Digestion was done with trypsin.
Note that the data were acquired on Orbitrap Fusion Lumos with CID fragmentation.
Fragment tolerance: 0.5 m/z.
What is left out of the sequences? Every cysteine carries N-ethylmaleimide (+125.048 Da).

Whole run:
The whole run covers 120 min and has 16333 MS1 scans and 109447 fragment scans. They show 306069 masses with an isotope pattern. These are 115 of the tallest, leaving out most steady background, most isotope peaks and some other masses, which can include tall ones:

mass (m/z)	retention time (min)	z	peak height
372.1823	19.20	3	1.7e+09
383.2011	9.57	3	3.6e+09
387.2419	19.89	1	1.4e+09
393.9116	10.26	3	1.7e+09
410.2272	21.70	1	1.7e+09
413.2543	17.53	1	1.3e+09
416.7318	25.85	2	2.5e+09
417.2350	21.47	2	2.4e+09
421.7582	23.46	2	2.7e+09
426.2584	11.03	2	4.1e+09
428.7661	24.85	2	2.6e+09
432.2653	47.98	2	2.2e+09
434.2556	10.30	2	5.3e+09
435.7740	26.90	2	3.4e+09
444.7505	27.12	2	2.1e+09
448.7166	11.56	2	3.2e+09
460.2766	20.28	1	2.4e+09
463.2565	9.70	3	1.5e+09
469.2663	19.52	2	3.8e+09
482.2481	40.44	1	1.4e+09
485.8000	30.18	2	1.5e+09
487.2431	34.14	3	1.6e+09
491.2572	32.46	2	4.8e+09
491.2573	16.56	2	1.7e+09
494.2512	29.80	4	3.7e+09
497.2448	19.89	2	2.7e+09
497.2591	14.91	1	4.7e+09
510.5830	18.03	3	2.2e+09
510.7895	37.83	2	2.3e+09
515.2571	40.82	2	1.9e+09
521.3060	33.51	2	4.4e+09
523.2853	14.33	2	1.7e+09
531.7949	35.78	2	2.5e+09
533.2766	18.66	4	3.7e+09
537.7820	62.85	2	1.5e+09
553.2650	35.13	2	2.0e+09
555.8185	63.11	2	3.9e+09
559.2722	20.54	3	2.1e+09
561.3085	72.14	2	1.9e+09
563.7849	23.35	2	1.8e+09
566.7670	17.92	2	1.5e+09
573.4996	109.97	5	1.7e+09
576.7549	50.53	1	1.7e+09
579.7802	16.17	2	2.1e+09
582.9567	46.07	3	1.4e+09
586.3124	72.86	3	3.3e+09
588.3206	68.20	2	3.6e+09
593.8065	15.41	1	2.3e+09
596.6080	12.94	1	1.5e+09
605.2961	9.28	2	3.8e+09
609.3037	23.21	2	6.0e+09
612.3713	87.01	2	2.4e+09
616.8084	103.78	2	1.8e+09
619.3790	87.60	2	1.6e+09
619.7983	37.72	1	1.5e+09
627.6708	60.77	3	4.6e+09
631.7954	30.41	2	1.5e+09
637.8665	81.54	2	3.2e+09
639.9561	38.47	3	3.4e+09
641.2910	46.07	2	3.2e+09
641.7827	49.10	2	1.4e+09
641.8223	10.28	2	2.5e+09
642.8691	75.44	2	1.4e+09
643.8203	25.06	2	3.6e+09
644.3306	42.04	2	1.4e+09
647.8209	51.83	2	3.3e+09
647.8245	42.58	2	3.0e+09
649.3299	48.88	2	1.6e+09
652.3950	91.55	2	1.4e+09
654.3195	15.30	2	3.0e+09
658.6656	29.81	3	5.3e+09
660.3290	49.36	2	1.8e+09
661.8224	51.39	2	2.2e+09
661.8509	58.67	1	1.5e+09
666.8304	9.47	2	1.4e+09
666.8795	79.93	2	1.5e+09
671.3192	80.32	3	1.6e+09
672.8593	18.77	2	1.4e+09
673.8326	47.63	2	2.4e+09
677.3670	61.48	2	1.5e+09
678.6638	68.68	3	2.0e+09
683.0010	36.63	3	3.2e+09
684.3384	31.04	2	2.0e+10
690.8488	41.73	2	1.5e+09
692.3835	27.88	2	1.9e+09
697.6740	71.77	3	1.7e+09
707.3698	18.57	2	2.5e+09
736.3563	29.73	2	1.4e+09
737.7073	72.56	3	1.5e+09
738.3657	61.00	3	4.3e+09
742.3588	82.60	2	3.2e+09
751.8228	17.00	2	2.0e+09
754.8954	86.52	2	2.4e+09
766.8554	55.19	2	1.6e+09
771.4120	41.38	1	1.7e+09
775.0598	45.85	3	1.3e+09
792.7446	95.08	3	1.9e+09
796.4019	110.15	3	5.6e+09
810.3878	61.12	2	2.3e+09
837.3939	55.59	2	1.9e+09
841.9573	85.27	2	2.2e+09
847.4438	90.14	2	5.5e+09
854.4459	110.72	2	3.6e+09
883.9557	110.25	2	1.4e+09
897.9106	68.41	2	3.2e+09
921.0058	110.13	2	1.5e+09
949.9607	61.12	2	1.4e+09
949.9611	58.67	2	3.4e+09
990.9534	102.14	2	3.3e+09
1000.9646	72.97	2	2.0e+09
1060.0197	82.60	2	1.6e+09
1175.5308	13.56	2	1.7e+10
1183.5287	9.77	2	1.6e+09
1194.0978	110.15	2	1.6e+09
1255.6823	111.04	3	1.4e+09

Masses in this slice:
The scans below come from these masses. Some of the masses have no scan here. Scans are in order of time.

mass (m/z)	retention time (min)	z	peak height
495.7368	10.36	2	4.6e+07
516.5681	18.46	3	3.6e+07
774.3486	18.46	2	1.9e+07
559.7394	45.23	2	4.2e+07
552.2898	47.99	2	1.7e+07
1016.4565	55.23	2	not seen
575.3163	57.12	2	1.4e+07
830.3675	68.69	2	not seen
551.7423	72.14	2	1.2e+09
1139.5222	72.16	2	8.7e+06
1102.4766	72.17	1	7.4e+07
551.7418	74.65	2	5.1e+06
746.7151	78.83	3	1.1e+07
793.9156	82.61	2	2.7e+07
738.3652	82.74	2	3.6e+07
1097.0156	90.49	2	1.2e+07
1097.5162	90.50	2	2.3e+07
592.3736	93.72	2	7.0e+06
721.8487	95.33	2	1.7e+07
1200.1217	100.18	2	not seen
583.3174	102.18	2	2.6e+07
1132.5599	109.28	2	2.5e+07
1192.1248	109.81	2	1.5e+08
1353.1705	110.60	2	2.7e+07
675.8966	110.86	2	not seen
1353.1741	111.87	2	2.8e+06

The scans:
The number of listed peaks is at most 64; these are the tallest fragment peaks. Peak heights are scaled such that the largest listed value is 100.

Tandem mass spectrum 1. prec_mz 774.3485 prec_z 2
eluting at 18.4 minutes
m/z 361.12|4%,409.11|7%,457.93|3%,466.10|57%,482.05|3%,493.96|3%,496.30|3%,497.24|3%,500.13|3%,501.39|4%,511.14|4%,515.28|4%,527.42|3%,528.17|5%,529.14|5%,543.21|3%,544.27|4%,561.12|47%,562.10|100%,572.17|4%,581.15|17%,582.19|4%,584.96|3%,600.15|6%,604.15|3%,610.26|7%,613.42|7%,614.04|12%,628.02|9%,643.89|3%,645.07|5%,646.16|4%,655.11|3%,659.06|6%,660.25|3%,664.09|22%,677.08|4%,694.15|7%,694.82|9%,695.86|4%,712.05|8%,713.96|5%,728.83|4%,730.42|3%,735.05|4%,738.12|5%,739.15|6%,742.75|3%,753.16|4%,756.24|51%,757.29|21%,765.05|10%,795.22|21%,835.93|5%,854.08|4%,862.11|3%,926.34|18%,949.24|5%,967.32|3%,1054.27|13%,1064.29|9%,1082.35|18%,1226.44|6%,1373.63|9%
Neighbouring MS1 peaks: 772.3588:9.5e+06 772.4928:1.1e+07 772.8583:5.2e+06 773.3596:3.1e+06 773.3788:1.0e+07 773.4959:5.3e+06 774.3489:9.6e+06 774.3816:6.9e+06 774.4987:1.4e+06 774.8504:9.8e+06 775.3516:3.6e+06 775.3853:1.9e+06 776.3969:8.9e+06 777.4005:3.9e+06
Potential peptides:
1. GYTGDQMTLDGPHR (99%)
Peak annotations: [(361.12, "b4-H2O"), (409.11, "y3"), (466.10, "y4"), (493.96, "b5"), (581.15, "y5"), (582.19, "y5 13C"), (604.15, "b6-H2O"), (614.04, "y11^2"), (664.09, "y12^2"), (694.15, "y6"), (753.16, "b7"), (765.05, "parent-H2O^2"), (795.22, "y7"), (854.08, "b8"), (926.34, "y8"), (949.24, "b9-H2O"), (967.32, "b9"), (1054.27, "y9"), (1064.29, "b10-H2O"), (1082.35, "b10"), (1226.44, "y11"), (1373.63, "b13")]

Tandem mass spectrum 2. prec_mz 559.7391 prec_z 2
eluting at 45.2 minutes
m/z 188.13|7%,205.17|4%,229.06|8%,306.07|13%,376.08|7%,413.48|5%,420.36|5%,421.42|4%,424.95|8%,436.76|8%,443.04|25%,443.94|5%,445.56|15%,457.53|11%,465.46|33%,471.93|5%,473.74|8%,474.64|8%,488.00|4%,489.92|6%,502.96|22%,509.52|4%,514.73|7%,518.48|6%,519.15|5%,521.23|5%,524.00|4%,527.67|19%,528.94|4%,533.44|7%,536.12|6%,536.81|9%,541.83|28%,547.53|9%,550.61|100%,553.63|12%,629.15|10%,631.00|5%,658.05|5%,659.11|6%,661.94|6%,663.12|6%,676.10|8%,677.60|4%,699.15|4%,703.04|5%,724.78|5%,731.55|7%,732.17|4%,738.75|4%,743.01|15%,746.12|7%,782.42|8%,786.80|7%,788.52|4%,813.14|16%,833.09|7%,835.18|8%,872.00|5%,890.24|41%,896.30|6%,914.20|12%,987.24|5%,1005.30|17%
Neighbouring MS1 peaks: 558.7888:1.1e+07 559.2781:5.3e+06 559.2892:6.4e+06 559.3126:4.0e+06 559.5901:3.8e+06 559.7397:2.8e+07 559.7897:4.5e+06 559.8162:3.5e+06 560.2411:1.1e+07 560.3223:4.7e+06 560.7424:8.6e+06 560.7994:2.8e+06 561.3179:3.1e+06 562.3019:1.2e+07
Potential peptides:
1. IDM[+15.9949]NWHTW (99%)
Peak annotations: [(229.06, "b2"), (306.07, "y2"), (376.08, "b3"), (443.04, "y3"), (443.94, "y3 13C"), (445.56, "y6^2"), (457.53, "b7^2"), (502.96, "y7^2"), (550.61, "parent-H2O^2"), (629.15, "y4"), (658.05, "b5-H2O"), (659.11, "b5-NH3"), (676.10, "b5"), (813.14, "b6"), (890.24, "y6"), (896.30, "b7-H2O"), (914.20, "b7"), (987.24, "y7-H2O"), (1005.30, "y7")]

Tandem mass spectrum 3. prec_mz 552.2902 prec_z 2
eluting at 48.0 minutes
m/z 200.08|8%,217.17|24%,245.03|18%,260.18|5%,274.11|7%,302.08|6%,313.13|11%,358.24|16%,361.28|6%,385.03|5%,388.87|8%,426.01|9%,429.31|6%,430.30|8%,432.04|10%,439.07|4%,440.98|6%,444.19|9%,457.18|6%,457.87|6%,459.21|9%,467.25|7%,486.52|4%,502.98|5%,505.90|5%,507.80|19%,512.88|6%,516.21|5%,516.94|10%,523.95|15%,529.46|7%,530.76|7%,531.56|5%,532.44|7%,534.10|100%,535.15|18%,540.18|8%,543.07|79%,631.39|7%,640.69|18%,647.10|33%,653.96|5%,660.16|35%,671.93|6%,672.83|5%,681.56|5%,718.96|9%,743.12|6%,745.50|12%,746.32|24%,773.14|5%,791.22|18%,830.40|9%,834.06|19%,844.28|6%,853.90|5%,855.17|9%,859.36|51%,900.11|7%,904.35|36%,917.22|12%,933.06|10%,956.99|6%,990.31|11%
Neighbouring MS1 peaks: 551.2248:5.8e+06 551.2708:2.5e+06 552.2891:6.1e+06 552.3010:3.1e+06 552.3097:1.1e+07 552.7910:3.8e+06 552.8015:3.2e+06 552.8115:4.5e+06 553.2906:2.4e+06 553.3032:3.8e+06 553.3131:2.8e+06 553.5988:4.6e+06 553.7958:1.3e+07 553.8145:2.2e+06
Potential peptides: none found

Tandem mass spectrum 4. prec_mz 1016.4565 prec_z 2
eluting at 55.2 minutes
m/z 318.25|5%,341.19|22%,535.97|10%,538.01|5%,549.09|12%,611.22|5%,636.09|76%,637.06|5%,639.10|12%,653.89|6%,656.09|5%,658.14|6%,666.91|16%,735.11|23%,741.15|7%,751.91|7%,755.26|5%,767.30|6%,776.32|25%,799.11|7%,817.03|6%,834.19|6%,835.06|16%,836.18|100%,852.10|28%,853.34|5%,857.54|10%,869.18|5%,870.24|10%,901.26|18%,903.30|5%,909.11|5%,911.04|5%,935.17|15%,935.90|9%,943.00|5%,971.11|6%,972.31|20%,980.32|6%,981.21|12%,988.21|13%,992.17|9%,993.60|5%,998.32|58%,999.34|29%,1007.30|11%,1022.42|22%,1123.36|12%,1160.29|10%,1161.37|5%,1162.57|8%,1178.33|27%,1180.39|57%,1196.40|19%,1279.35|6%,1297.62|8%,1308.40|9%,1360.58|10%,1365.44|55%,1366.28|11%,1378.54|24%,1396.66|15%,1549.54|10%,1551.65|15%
Potential peptides:
1. AMDYWGQGTSVTVSSESAR (99%)
Peak annotations: [(549.09, "y5"), (636.09, "y6"), (637.06, "y6 13C"), (639.10, "a5"), (666.91, "b5"), (735.11, "y7"), (767.30, "y15-H2O^2"), (776.32, "y15^2"), (834.19, "b7-H2O"), (835.06, "b7-NH3"), (836.18, "y8"), (852.10, "b7"), (909.11, "b8"), (935.17, "y9"), (981.21, "y18^2"), (992.17, "b9-H2O"), (1007.30, "parent-H2O^2"), (1022.42, "y10"), (1123.36, "y11"), (1178.33, "b11-H2O"), (1180.39, "y12"), (1196.40, "b11"), (1279.35, "b12-H2O"), (1308.40, "y13"), (1365.44, "y14"), (1366.28, "y14 13C"), (1378.54, "b13-H2O"), (1396.66, "b13"), (1551.65, "y15")]

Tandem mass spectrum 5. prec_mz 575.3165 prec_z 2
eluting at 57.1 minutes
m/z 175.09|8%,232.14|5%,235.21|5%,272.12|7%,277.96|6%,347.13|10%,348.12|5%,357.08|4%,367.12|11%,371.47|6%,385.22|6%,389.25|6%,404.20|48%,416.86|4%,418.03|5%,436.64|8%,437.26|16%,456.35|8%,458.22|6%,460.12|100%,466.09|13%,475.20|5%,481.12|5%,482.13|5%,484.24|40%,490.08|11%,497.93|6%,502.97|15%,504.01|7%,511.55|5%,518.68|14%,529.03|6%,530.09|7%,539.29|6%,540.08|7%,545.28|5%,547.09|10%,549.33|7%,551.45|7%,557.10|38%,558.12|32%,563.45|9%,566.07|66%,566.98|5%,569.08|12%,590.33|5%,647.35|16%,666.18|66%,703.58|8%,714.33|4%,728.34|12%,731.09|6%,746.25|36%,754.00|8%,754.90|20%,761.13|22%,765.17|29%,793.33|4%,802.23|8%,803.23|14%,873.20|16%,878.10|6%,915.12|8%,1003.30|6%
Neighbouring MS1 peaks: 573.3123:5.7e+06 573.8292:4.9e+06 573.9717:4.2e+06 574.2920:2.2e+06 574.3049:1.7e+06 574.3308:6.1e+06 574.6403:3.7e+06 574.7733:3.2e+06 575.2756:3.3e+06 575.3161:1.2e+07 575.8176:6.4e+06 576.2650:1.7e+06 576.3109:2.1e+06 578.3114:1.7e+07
Potential peptides:
1. GLTLVYVGDGR (99%)
Peak annotations: [(175.09, "y1"), (232.14, "y2"), (272.12, "b3"), (347.13, "y3"), (357.08, "a4"), (367.12, "b4-H2O"), (385.22, "b4"), (404.20, "y4"), (466.09, "b5-H2O"), (484.24, "b5"), (490.08, "y9^2"), (502.97, "y5"), (504.01, "y5 13C"), (547.09, "y10^2"), (566.07, "parent-H2O^2"), (647.35, "b6"), (666.18, "y6"), (728.34, "b7-H2O"), (746.25, "b7"), (765.17, "y7"), (803.23, "b8")]

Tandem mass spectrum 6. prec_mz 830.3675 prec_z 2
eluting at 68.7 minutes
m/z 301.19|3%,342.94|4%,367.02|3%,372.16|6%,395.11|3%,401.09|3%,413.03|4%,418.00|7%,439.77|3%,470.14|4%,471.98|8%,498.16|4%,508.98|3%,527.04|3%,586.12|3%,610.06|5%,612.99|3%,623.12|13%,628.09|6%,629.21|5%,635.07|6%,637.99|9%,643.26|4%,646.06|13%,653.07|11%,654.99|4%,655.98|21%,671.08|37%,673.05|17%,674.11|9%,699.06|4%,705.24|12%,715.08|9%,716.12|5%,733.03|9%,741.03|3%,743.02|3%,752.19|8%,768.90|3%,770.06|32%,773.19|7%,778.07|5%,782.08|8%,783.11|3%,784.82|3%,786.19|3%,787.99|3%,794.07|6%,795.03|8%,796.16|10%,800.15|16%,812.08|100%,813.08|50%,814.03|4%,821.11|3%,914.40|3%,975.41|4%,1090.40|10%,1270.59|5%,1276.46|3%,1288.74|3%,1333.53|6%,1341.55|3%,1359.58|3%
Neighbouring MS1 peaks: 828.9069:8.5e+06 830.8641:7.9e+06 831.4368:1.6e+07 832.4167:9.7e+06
Potential peptides:
1. NPDGSVDYAQDFFGK (85%)
Peak annotations: [(367.02, "b4-NH3"), (498.16, "y4"), (812.08, "y7"), (813.08, "y7 13C"), (975.41, "y8"), (1090.40, "y9"), (1276.46, "y11"), (1333.53, "y12")]

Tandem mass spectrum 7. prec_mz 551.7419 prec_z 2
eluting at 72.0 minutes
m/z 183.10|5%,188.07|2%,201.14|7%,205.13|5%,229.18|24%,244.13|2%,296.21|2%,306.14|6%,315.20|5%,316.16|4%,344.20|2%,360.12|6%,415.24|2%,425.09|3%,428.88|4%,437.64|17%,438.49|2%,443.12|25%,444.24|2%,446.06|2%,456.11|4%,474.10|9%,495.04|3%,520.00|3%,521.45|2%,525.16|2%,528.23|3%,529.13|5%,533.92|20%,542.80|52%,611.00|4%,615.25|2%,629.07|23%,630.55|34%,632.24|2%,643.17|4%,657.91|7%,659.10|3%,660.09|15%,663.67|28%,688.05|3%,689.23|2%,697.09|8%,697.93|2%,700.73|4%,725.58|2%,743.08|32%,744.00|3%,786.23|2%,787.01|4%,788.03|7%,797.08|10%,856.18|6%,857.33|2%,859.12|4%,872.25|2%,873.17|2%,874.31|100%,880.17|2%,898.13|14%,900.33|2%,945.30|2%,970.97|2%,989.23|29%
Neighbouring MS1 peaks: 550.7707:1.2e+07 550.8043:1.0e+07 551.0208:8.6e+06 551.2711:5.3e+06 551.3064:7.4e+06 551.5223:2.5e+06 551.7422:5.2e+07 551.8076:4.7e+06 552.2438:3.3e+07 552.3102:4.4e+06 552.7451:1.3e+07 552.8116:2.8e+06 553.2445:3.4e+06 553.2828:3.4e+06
Relative to scan 2, the neutral mass is about 15.99 Da lighter. The peaks in common include scan 2's b2, y2, y3 and y4. Moved by the same mass: scan 2's b3 to 360.12, b5 to 660.09, b6 to 797.08, b7 to 898.13, y6 to 874.31.
Potential peptides:
1. IDMNWHTW (99%)
Peak annotations: [(201.14, "a2"), (205.13, "y1"), (229.18, "b2"), (306.14, "y2"), (315.20, "y4^2"), (360.12, "b3"), (425.09, "y3-H2O"), (437.64, "y6^2"), (443.12, "y3"), (444.24, "y3 13C"), (456.11, "b4-H2O"), (474.10, "b4"), (542.80, "parent-H2O^2"), (629.07, "y4"), (643.17, "b5-NH3"), (660.09, "b5"), (743.08, "y5"), (744.00, "y5 13C"), (797.08, "b6"), (856.18, "y6-H2O"), (874.31, "y6"), (898.13, "b7"), (989.23, "y7")]

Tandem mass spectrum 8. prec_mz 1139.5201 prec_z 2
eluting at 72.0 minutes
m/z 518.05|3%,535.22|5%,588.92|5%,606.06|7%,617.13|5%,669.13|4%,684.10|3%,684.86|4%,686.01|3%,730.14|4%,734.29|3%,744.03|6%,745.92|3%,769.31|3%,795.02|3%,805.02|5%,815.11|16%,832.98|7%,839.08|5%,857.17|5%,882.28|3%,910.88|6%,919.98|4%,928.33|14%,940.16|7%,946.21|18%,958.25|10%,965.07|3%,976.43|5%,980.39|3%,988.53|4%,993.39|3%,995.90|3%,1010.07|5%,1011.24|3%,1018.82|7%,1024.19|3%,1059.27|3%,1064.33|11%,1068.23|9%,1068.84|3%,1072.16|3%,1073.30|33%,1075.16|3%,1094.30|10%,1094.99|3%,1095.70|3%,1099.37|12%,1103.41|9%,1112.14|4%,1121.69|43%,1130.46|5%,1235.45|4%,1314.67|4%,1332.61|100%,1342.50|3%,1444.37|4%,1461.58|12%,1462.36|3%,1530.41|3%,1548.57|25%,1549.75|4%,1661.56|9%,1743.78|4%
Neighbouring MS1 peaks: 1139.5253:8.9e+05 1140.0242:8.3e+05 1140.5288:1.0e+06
Potential peptides:
1. IGCFALSEPGNGSDAGAASTTAR (99%)
Peak annotations: [(535.22, "y5"), (606.06, "y6"), (617.13, "b5"), (730.14, "b6"), (734.29, "y8"), (928.33, "b8-H2O"), (946.21, "b8"), (1064.33, "y12"), (1130.46, "parent-H2O^2"), (1235.45, "y14"), (1332.61, "y15"), (1461.58, "y16"), (1530.41, "y17-H2O"), (1548.57, "y17"), (1549.75, "y17 13C"), (1661.56, "y18"), (1743.78, "b18")]

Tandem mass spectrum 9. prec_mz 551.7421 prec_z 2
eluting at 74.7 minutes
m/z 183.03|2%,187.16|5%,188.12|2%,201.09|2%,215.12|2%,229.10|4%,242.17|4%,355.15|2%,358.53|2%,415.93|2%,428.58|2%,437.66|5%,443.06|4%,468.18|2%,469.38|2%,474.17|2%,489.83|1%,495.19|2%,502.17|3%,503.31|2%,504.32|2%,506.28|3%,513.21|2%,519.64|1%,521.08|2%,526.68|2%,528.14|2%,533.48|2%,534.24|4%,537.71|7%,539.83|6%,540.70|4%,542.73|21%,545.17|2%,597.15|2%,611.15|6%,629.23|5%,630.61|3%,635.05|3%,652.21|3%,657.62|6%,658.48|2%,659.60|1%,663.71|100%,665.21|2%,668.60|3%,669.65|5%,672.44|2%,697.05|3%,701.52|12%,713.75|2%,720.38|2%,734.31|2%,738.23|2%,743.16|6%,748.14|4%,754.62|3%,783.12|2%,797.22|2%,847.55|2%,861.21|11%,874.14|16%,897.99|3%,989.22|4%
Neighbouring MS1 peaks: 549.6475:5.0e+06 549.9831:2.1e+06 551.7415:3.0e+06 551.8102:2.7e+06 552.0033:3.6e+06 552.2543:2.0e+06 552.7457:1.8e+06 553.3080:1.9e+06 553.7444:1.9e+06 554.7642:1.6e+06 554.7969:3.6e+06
Same precursor as scan 7, but 3 min later. The peaks in common include scan 7's b2, b4, y3, y4, y5, y6, y6^2 and y7.
Potential peptides:
1. IDMNWHTW (99%)
Peak annotations: [(229.10, "b2"), (437.66, "y6^2"), (443.06, "y3"), (474.17, "b4"), (495.19, "y7^2"), (542.73, "parent-H2O^2"), (611.15, "y4-H2O"), (629.23, "y4"), (743.16, "y5"), (874.14, "y6"), (989.22, "y7")]

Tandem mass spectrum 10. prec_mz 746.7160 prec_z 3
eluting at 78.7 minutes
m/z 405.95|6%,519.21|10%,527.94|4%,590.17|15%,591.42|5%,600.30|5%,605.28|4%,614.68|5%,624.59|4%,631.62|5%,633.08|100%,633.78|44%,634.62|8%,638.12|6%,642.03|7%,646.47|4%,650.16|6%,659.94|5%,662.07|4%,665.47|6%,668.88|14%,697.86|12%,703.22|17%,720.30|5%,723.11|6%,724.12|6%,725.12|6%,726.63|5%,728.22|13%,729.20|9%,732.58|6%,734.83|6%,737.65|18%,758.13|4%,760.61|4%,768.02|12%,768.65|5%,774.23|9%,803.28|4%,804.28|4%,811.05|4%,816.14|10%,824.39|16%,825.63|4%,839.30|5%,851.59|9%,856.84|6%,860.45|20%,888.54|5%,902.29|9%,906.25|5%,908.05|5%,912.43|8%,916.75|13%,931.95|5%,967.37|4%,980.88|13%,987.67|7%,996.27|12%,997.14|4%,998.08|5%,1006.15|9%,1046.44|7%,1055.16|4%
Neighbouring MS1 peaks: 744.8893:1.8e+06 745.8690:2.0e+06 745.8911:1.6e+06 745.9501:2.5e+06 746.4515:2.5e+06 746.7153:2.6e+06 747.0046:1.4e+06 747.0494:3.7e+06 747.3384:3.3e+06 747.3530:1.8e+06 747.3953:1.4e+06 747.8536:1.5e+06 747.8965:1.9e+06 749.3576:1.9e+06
Potential peptides:
1. INHPVQNAGEEFQALALQMK (99%)
Peak annotations: [(405.95, "y3"), (519.21, "y4"), (590.17, "y5"), (668.88, "b12^2"), (703.22, "y6"), (768.02, "b14^2"), (774.23, "y7"), (803.28, "b7"), (839.30, "y15^2"), (860.45, "b16^2"), (902.29, "y8"), (916.75, "b17^2"), (980.88, "b18^2"), (1006.15, "y18^2"), (1046.44, "b19^2")]

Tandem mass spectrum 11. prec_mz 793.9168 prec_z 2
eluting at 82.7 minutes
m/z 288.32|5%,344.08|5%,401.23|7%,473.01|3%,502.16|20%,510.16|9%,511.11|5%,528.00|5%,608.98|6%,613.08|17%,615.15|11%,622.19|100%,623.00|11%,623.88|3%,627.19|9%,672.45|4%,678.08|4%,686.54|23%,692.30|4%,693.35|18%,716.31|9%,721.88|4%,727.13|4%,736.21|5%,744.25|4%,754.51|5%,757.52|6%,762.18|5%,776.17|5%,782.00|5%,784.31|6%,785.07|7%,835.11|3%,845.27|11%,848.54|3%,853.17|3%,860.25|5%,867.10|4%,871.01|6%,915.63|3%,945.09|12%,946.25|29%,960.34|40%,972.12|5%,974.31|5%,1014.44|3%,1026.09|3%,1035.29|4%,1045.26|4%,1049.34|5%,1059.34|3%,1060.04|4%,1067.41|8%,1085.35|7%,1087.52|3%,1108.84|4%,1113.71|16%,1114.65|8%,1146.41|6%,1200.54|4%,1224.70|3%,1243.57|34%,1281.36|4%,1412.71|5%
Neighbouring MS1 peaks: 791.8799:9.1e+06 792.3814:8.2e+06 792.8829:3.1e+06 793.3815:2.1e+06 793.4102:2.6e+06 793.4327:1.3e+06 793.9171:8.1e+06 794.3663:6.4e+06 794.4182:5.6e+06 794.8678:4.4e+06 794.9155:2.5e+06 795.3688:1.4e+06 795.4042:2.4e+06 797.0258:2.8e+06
Potential peptides:
1. VDEPSVDETITILR (99%)
Peak annotations: [(344.08, "b3"), (401.23, "y3"), (502.16, "y4"), (510.16, "b5-H2O"), (528.00, "b5"), (615.15, "y5"), (622.19, "y11^2"), (627.19, "b6"), (686.54, "y12^2"), (716.31, "y6"), (744.25, "y13^2"), (845.27, "y7"), (853.17, "b8-H2O"), (960.34, "y8"), (972.12, "b9"), (1067.41, "b10-H2O"), (1085.35, "b10"), (1146.41, "y10"), (1243.57, "y11")]

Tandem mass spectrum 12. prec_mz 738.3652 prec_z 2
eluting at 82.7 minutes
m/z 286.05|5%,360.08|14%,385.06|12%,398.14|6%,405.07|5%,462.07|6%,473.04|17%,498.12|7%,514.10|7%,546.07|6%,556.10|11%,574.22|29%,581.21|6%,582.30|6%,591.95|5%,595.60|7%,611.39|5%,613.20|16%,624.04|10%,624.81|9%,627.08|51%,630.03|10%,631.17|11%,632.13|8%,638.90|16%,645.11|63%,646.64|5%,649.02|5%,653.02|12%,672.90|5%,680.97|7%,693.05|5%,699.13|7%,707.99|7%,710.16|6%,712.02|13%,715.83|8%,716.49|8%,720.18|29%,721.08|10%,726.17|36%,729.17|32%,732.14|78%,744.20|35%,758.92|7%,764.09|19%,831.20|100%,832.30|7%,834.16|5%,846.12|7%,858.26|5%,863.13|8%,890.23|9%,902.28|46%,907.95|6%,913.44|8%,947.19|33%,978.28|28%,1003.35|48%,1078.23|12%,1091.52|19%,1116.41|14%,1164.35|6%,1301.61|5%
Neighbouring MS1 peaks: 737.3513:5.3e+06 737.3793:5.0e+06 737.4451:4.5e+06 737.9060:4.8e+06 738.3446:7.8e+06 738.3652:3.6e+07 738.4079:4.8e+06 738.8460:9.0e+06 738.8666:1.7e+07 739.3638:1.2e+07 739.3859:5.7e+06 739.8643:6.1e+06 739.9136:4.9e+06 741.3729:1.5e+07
Potential peptides:
1. DIMLTAVPMEEAR (99%)
Peak annotations: [(360.08, "b3"), (473.04, "b4"), (546.07, "a5"), (556.10, "b5-H2O"), (574.22, "b5"), (624.04, "y11^2"), (627.08, "b6-H2O"), (645.11, "b6"), (726.17, "b7-H2O"), (729.17, "parent-H2O^2"), (732.14, "y6"), (744.20, "b7"), (831.20, "y7"), (832.30, "y7 13C"), (902.28, "y8"), (1003.35, "y9"), (1116.41, "y10")]

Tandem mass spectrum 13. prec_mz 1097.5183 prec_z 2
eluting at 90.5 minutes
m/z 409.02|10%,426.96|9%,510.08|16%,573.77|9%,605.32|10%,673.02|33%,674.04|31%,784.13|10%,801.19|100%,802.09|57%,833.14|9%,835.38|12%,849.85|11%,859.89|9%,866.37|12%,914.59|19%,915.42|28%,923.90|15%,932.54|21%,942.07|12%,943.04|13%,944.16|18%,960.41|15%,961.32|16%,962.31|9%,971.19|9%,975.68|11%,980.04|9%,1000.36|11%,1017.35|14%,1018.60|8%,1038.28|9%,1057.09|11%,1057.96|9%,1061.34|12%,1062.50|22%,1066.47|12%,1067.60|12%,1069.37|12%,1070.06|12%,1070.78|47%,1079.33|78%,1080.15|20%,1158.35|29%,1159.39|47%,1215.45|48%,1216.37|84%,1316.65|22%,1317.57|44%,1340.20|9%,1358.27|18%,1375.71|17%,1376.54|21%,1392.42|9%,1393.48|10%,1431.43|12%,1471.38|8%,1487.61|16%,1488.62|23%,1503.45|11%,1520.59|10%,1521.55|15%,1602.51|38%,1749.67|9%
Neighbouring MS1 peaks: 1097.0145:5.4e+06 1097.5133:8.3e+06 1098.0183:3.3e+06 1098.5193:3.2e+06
Potential peptides:
1. ESIDFNGNTGPFIQYTYAR via the M+1 peak (85%)
2. ESIDFNGNTGPFIQ[+0.9840]YTYAR (5%)
3. ESIDFN[+0.9840]GNTGPFIQYTYAR (5%)
Peak annotations, assuming the first: [(409.02, "y3"), (426.96, "b4-H2O"), (510.08, "y4"), (673.02, "y5"), (784.13, "y6-NH3"), (801.19, "y6"), (802.09, "y6 13C"), (932.54, "y16^2"), (960.41, "b9-H2O"), (961.32, "b9-NH3"), (962.31, "b9-NH3 13C"), (1017.35, "b10-H2O"), (1061.34, "y8"), (1158.35, "y9"), (1215.45, "y10"), (1316.65, "y11"), (1392.42, "b13"), (1487.61, "y13"), (1503.45, "b14-NH3"), (1520.59, "b14")]

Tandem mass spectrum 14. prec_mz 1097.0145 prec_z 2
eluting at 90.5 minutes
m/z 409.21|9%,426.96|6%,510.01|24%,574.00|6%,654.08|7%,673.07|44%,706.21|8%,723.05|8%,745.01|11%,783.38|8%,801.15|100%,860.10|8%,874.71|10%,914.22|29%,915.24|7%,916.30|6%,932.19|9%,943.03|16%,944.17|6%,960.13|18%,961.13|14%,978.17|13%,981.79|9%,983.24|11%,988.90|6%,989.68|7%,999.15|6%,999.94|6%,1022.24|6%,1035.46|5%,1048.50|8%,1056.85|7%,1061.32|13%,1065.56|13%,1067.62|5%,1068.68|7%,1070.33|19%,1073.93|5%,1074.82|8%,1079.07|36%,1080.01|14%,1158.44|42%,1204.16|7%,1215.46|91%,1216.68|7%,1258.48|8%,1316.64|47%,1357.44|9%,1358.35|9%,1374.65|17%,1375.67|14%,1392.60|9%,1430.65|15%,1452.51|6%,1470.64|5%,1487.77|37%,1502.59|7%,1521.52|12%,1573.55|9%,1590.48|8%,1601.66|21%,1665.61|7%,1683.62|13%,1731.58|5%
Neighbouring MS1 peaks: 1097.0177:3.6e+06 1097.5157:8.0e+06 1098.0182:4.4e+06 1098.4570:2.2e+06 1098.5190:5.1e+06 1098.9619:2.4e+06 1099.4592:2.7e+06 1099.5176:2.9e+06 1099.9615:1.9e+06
Potential peptides:
1. ESIDFNGNTGPFIQYTYAR (99%)
Peak annotations: [(409.21, "y3"), (426.96, "b4-H2O"), (510.01, "y4"), (574.00, "b5-H2O"), (673.07, "y5"), (706.21, "b6"), (783.38, "y6-H2O"), (801.15, "y6"), (860.10, "b8-NH3"), (874.71, "y15^2"), (914.22, "y7"), (915.24, "y7 13C"), (932.19, "y16^2"), (960.13, "b9-H2O"), (978.17, "b9"), (988.90, "y17^2"), (1035.46, "b10"), (1061.32, "y8"), (1158.44, "y9"), (1215.46, "y10"), (1316.64, "y11"), (1374.65, "b13-H2O"), (1375.67, "b13-H2O 13C"), (1392.60, "b13"), (1430.65, "y12"), (1470.64, "y13-NH3"), (1487.77, "y13"), (1502.59, "b14-H2O"), (1601.66, "y14"), (1665.61, "b15-H2O"), (1683.62, "b15"), (1731.58, "y15-NH3")]

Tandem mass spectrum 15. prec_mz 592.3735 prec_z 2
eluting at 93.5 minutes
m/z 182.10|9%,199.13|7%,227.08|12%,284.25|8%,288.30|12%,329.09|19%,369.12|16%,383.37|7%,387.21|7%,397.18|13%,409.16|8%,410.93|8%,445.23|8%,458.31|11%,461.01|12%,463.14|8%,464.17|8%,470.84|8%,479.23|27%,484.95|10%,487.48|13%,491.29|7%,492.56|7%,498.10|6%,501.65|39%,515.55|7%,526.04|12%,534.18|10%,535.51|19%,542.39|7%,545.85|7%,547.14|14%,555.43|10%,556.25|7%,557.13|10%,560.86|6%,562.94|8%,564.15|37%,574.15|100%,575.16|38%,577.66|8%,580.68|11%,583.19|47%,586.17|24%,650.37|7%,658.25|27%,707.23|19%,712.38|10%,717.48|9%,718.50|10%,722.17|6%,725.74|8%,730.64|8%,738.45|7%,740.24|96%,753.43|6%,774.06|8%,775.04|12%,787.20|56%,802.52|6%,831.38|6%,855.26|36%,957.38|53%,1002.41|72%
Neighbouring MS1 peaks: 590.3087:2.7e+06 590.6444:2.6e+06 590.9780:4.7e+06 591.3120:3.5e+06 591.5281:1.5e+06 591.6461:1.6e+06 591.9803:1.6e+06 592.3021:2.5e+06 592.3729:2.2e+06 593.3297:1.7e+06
Potential peptides:
1. ILGIEGTLVLR (99%)
Peak annotations: [(199.13, "a2"), (227.08, "b2"), (284.25, "b3"), (288.30, "y2"), (369.12, "a4 or y3-H2O"), (387.21, "y3"), (397.18, "b4"), (479.23, "y9^2"), (498.10, "a5"), (526.04, "b5"), (658.25, "y6"), (787.20, "y7"), (957.38, "y9")]

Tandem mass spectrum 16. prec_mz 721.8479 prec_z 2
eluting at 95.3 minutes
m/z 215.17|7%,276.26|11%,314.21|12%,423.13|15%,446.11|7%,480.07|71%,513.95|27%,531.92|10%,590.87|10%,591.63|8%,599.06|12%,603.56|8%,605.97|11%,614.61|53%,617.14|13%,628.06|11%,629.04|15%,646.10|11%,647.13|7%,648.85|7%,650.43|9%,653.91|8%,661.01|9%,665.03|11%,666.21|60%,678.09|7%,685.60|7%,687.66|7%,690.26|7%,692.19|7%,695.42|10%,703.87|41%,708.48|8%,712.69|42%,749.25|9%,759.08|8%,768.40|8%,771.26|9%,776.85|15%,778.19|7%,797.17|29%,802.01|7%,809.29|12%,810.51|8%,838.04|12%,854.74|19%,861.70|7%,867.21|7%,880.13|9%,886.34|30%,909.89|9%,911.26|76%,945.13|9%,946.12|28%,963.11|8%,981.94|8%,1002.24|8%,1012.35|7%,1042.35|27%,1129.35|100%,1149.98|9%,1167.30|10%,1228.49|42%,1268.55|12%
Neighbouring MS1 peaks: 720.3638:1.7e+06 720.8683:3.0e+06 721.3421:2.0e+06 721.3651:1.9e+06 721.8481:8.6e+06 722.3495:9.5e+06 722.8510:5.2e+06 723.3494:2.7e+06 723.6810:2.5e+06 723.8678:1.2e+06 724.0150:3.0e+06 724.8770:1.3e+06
Potential peptides:
1. TLVSMNMWGFTR (99%)
Peak annotations: [(215.17, "b2"), (314.21, "b3"), (423.13, "y3"), (480.07, "y4"), (614.61, "y10^2"), (646.10, "b6"), (666.21, "y5"), (712.69, "parent-H2O^2"), (749.25, "a7"), (797.17, "y6"), (911.26, "y7"), (1002.24, "b9-H2O"), (1042.35, "y8"), (1129.35, "y9"), (1167.30, "b10"), (1228.49, "y10"), (1268.55, "b11")]

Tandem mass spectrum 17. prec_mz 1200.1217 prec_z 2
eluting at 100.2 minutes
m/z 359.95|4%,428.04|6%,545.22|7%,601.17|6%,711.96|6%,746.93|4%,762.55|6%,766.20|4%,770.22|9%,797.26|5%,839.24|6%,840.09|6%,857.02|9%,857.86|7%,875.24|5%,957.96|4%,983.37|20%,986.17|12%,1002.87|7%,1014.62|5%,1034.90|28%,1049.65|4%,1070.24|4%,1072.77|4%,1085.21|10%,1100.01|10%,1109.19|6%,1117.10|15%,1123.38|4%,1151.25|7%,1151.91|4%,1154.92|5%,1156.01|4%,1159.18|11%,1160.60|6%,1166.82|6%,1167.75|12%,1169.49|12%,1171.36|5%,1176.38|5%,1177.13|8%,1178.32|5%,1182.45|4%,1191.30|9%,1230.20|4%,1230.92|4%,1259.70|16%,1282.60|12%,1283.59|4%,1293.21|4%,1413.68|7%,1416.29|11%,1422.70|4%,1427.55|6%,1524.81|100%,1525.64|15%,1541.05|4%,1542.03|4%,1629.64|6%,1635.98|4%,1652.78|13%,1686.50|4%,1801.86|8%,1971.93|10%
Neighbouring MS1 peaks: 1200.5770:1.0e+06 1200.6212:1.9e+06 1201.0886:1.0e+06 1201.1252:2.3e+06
Potential peptides:
1. QTTPM[+15.9949]TAQPPAPTFSLLQIGQR (90%)
Peak annotations: [(359.95, "y3"), (428.04, "b4"), (601.17, "y5"), (875.24, "b8"), (1034.90, "y19^2"), (1123.38, "b11-NH3"), (1191.30, "parent-H2O^2"), (1259.70, "y11"), (1427.55, "y13"), (1524.81, "y14"), (1525.64, "y14 13C"), (1652.78, "y15"), (1971.93, "y18")]

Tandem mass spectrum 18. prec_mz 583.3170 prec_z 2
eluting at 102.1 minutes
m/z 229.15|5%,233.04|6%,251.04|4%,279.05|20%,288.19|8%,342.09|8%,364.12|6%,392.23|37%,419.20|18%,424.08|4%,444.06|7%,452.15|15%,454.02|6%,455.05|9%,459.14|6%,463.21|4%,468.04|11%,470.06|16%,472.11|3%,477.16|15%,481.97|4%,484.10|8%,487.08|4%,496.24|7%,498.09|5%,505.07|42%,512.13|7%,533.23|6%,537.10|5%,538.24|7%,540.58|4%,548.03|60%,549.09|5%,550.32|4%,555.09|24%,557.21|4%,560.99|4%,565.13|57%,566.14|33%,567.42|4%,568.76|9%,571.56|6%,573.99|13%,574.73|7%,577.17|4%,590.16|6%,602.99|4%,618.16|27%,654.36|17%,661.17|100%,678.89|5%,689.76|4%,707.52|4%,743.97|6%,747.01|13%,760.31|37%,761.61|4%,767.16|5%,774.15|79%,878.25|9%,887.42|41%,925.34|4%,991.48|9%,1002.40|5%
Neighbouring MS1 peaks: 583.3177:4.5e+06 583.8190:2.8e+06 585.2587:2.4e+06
Potential peptides:
1. YDIIIEMLR (99%)
Peak annotations: [(251.04, "a2"), (279.05, "b2"), (288.19, "y2"), (364.12, "a3"), (392.23, "b3"), (419.20, "y3"), (477.16, "a4"), (487.08, "b4-H2O"), (505.07, "b4"), (548.03, "y4"), (549.09, "y4 13C"), (573.99, "parent-H2O^2"), (618.16, "b5"), (661.17, "y5"), (747.01, "b6"), (774.15, "y6"), (878.25, "b7"), (887.42, "y7"), (991.48, "b8"), (1002.40, "y8")]

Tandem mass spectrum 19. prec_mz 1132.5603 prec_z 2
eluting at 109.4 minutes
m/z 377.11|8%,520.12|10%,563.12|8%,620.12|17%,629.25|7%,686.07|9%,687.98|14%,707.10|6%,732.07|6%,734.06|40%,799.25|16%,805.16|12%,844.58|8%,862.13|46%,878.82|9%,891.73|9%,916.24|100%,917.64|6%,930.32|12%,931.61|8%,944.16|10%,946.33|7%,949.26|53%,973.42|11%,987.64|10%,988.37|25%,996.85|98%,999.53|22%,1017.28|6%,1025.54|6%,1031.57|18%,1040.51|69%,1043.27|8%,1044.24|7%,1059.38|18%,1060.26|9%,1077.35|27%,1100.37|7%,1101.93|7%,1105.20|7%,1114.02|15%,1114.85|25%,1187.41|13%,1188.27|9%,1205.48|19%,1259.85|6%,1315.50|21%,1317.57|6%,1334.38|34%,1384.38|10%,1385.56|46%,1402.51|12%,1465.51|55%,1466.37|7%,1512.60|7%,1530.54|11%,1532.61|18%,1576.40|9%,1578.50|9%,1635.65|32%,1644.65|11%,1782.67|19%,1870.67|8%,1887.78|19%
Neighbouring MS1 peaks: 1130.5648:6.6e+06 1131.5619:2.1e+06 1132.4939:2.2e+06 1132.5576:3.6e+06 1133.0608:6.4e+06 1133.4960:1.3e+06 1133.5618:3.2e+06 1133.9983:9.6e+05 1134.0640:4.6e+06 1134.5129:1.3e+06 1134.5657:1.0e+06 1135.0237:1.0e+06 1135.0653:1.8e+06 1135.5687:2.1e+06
Potential peptides:
1. AISPIFGIMEQQSGANGWTTR (99%)
Peak annotations: [(377.11, "y3"), (563.12, "y4"), (620.12, "y5"), (629.25, "b6"), (734.06, "y6"), (799.25, "b8"), (805.16, "y7"), (862.13, "y8"), (891.73, "y16^2"), (930.32, "b9"), (949.26, "y9"), (996.85, "y18^2"), (1031.57, "y19-H2O^2"), (1040.51, "y19^2"), (1059.38, "b10"), (1060.26, "b10 13C"), (1077.35, "y10"), (1187.41, "b11"), (1188.27, "b11 13C"), (1205.48, "y11"), (1315.50, "b12"), (1334.38, "y12"), (1385.56, "b13-NH3"), (1402.51, "b13"), (1465.51, "y13"), (1466.37, "y13 13C"), (1512.60, "b15-H2O"), (1530.54, "b15"), (1578.50, "y14"), (1635.65, "y15"), (1644.65, "b16"), (1782.67, "y16"), (1870.67, "b18-NH3"), (1887.78, "b18")]

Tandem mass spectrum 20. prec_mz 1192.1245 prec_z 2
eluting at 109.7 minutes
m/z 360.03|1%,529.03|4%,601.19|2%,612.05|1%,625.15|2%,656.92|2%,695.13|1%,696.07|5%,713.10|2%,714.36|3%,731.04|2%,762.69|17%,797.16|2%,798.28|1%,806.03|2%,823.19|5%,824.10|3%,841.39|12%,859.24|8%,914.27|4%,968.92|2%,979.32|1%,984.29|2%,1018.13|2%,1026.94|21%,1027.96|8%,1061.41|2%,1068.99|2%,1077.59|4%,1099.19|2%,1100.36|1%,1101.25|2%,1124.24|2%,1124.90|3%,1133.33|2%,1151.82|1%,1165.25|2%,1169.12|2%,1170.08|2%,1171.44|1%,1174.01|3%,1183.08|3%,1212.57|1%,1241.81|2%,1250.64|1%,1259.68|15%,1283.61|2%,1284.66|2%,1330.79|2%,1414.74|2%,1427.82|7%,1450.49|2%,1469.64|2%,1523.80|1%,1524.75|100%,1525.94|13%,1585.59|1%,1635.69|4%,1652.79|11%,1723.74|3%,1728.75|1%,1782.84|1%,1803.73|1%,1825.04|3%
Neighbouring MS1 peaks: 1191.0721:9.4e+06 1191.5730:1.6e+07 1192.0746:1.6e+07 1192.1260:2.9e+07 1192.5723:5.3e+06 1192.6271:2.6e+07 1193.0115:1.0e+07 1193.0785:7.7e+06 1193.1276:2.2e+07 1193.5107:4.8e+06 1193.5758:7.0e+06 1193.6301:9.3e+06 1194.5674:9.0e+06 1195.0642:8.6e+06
Compared with scan 17, this peptide measures about 15.99 Da lighter. Shared peaks include scan 17's y5, y11, y13, y14 and y15. Moved by the same mass, divided by the ion's charge: scan 17's b8 to 859.24, y19^2 to 1026.94.
Potential peptides:
1. QTTPMTAQPPAPTFSLLQIGQR (99%)
Peak annotations: [(601.19, "y5"), (762.69, "y14^2"), (841.39, "b8-H2O"), (859.24, "b8"), (914.27, "y8"), (1018.13, "y19-H2O^2"), (1026.94, "y19^2"), (1061.41, "y9"), (1077.59, "y20^2"), (1183.08, "parent-H2O^2"), (1259.68, "y11"), (1330.79, "y12"), (1427.82, "y13"), (1469.64, "b14"), (1524.75, "y14"), (1525.94, "y14 13C"), (1635.69, "y15-NH3"), (1652.79, "y15"), (1723.74, "y16"), (1782.84, "b17"), (1825.04, "y17")]

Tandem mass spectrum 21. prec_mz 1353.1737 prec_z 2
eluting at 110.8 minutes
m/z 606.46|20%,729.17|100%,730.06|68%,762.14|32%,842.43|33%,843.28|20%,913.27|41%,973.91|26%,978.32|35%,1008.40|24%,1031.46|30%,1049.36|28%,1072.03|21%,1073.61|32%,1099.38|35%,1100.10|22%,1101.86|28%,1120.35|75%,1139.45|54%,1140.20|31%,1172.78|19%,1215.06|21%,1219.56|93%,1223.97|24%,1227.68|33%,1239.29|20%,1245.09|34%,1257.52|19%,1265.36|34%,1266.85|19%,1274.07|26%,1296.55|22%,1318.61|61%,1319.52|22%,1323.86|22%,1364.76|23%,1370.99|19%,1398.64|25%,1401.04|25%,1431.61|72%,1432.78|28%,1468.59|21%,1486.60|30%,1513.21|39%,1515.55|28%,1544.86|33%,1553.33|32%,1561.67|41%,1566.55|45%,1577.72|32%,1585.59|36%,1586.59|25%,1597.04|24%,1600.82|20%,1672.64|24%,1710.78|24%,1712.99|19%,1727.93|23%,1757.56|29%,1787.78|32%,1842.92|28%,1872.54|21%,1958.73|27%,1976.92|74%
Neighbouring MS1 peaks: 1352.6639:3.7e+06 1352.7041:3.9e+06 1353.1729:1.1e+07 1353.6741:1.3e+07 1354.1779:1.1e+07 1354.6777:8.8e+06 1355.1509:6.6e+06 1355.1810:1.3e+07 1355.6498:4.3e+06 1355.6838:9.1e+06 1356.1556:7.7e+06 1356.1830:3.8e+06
Potential peptides:
1. NMITGAAQMDGAILVVAATDGVMAQTR (90%)
Peak annotations: [(762.14, "y7"), (978.32, "y9"), (1031.46, "y10-H2O"), (1049.36, "y10"), (1120.35, "y11"), (1219.56, "y12"), (1257.52, "b13-NH3"), (1318.61, "y13"), (1319.52, "y13 13C"), (1431.61, "y14"), (1432.78, "y14 13C"), (1468.59, "b15-H2O"), (1486.60, "b15"), (1544.86, "y15"), (1585.59, "b16"), (1586.59, "b16 13C"), (1672.64, "y17"), (1710.78, "b18-NH3"), (1727.93, "b18"), (1787.78, "y18")]

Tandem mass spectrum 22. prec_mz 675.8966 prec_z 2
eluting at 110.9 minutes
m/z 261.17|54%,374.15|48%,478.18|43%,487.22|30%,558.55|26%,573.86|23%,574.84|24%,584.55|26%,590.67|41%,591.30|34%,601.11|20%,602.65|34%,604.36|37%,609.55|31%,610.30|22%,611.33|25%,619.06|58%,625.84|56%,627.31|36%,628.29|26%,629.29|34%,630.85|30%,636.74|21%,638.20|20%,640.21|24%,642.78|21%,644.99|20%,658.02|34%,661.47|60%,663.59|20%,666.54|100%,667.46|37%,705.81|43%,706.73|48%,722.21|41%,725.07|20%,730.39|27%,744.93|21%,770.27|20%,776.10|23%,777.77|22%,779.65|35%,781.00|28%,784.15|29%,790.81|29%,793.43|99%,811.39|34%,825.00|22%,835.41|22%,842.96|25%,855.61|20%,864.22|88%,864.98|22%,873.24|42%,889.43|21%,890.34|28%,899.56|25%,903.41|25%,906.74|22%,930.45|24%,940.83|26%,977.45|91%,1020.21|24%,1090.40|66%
Potential peptides:
1. PYIIAAMIFLAK (99%)
Peak annotations: [(261.17, "b2"), (374.15, "b3"), (478.18, "y4"), (487.22, "b4"), (591.30, "y5"), (611.33, "b6-H2O"), (627.31, "y11^2"), (629.29, "b6"), (666.54, "parent-H2O^2"), (722.21, "y6"), (793.43, "y7"), (864.22, "y8"), (873.24, "b8"), (977.45, "y9"), (1090.40, "y10")]

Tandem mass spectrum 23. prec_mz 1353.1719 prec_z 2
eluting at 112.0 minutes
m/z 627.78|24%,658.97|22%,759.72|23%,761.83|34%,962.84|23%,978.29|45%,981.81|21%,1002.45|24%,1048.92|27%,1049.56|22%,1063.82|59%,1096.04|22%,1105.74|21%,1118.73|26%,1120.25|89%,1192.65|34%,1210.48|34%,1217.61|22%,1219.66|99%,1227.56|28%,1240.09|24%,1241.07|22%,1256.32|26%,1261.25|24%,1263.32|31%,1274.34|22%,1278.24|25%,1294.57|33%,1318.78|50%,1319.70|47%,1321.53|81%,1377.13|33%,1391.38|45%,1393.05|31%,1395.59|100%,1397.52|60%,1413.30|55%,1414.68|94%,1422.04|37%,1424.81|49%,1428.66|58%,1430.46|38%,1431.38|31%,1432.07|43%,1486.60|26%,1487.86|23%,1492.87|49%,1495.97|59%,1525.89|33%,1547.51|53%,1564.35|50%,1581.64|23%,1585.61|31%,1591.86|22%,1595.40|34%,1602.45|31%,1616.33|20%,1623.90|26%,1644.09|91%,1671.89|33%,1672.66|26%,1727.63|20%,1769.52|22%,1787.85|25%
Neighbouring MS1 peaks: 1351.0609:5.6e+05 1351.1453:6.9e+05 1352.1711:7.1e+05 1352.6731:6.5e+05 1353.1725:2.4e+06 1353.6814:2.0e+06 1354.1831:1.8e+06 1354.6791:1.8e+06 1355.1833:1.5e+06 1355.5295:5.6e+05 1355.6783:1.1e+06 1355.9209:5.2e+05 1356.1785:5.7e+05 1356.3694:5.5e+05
Same precursor as scan 21. Shared peaks include scan 21's b15, y9, y10, y12, y13, y14 and y18.
Potential peptides:
1. NMITGAAQMDGAILVVAATDGVMAQTR (90%)
Peak annotations: [(978.29, "y9"), (1049.56, "y10"), (1219.66, "y12"), (1318.78, "y13"), (1319.70, "y13 13C"), (1432.07, "y14"), (1486.60, "b15"), (1787.85, "y18")]

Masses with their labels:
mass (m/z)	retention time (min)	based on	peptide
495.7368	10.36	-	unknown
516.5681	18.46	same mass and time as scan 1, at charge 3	GYTGDQMTLDGPHR
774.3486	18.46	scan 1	GYTGDQMTLDGPHR
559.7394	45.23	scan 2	IDM[+15.9949]NWHTW
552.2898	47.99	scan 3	unknown
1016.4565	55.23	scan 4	AMDYWGQGTSVTVSSESAR
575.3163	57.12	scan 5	GLTLVYVGDGR
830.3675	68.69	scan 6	NPDGSVDYAQDFFGK
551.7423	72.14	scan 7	IDMNWHTW
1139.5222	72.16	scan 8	IGCFALSEPGNGSDAGAASTTAR
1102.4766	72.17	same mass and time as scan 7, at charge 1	IDMNWHTW
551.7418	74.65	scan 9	IDMNWHTW
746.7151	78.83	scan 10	INHPVQNAGEEFQALALQMK
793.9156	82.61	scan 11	VDEPSVDETITILR
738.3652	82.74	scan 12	DIMLTAVPMEEAR
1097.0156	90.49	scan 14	ESIDFNGNTGPFIQYTYAR
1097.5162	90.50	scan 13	ESIDFNGNTGPFIQYTYAR via the M+1 peak
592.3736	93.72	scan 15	ILGIEGTLVLR
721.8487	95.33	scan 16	TLVSMNMWGFTR
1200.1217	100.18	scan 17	QTTPM[+15.9949]TAQPPAPTFSLLQIGQR
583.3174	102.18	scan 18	YDIIIEMLR
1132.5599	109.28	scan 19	AISPIFGIMEQQSGANGWTTR
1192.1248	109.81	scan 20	QTTPMTAQPPAPTFSLLQIGQR
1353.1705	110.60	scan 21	NMITGAAQMDGAILVVAATDGVMAQTR
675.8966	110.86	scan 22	PYIIAAMIFLAK
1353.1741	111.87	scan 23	NMITGAAQMDGAILVVAATDGVMAQTR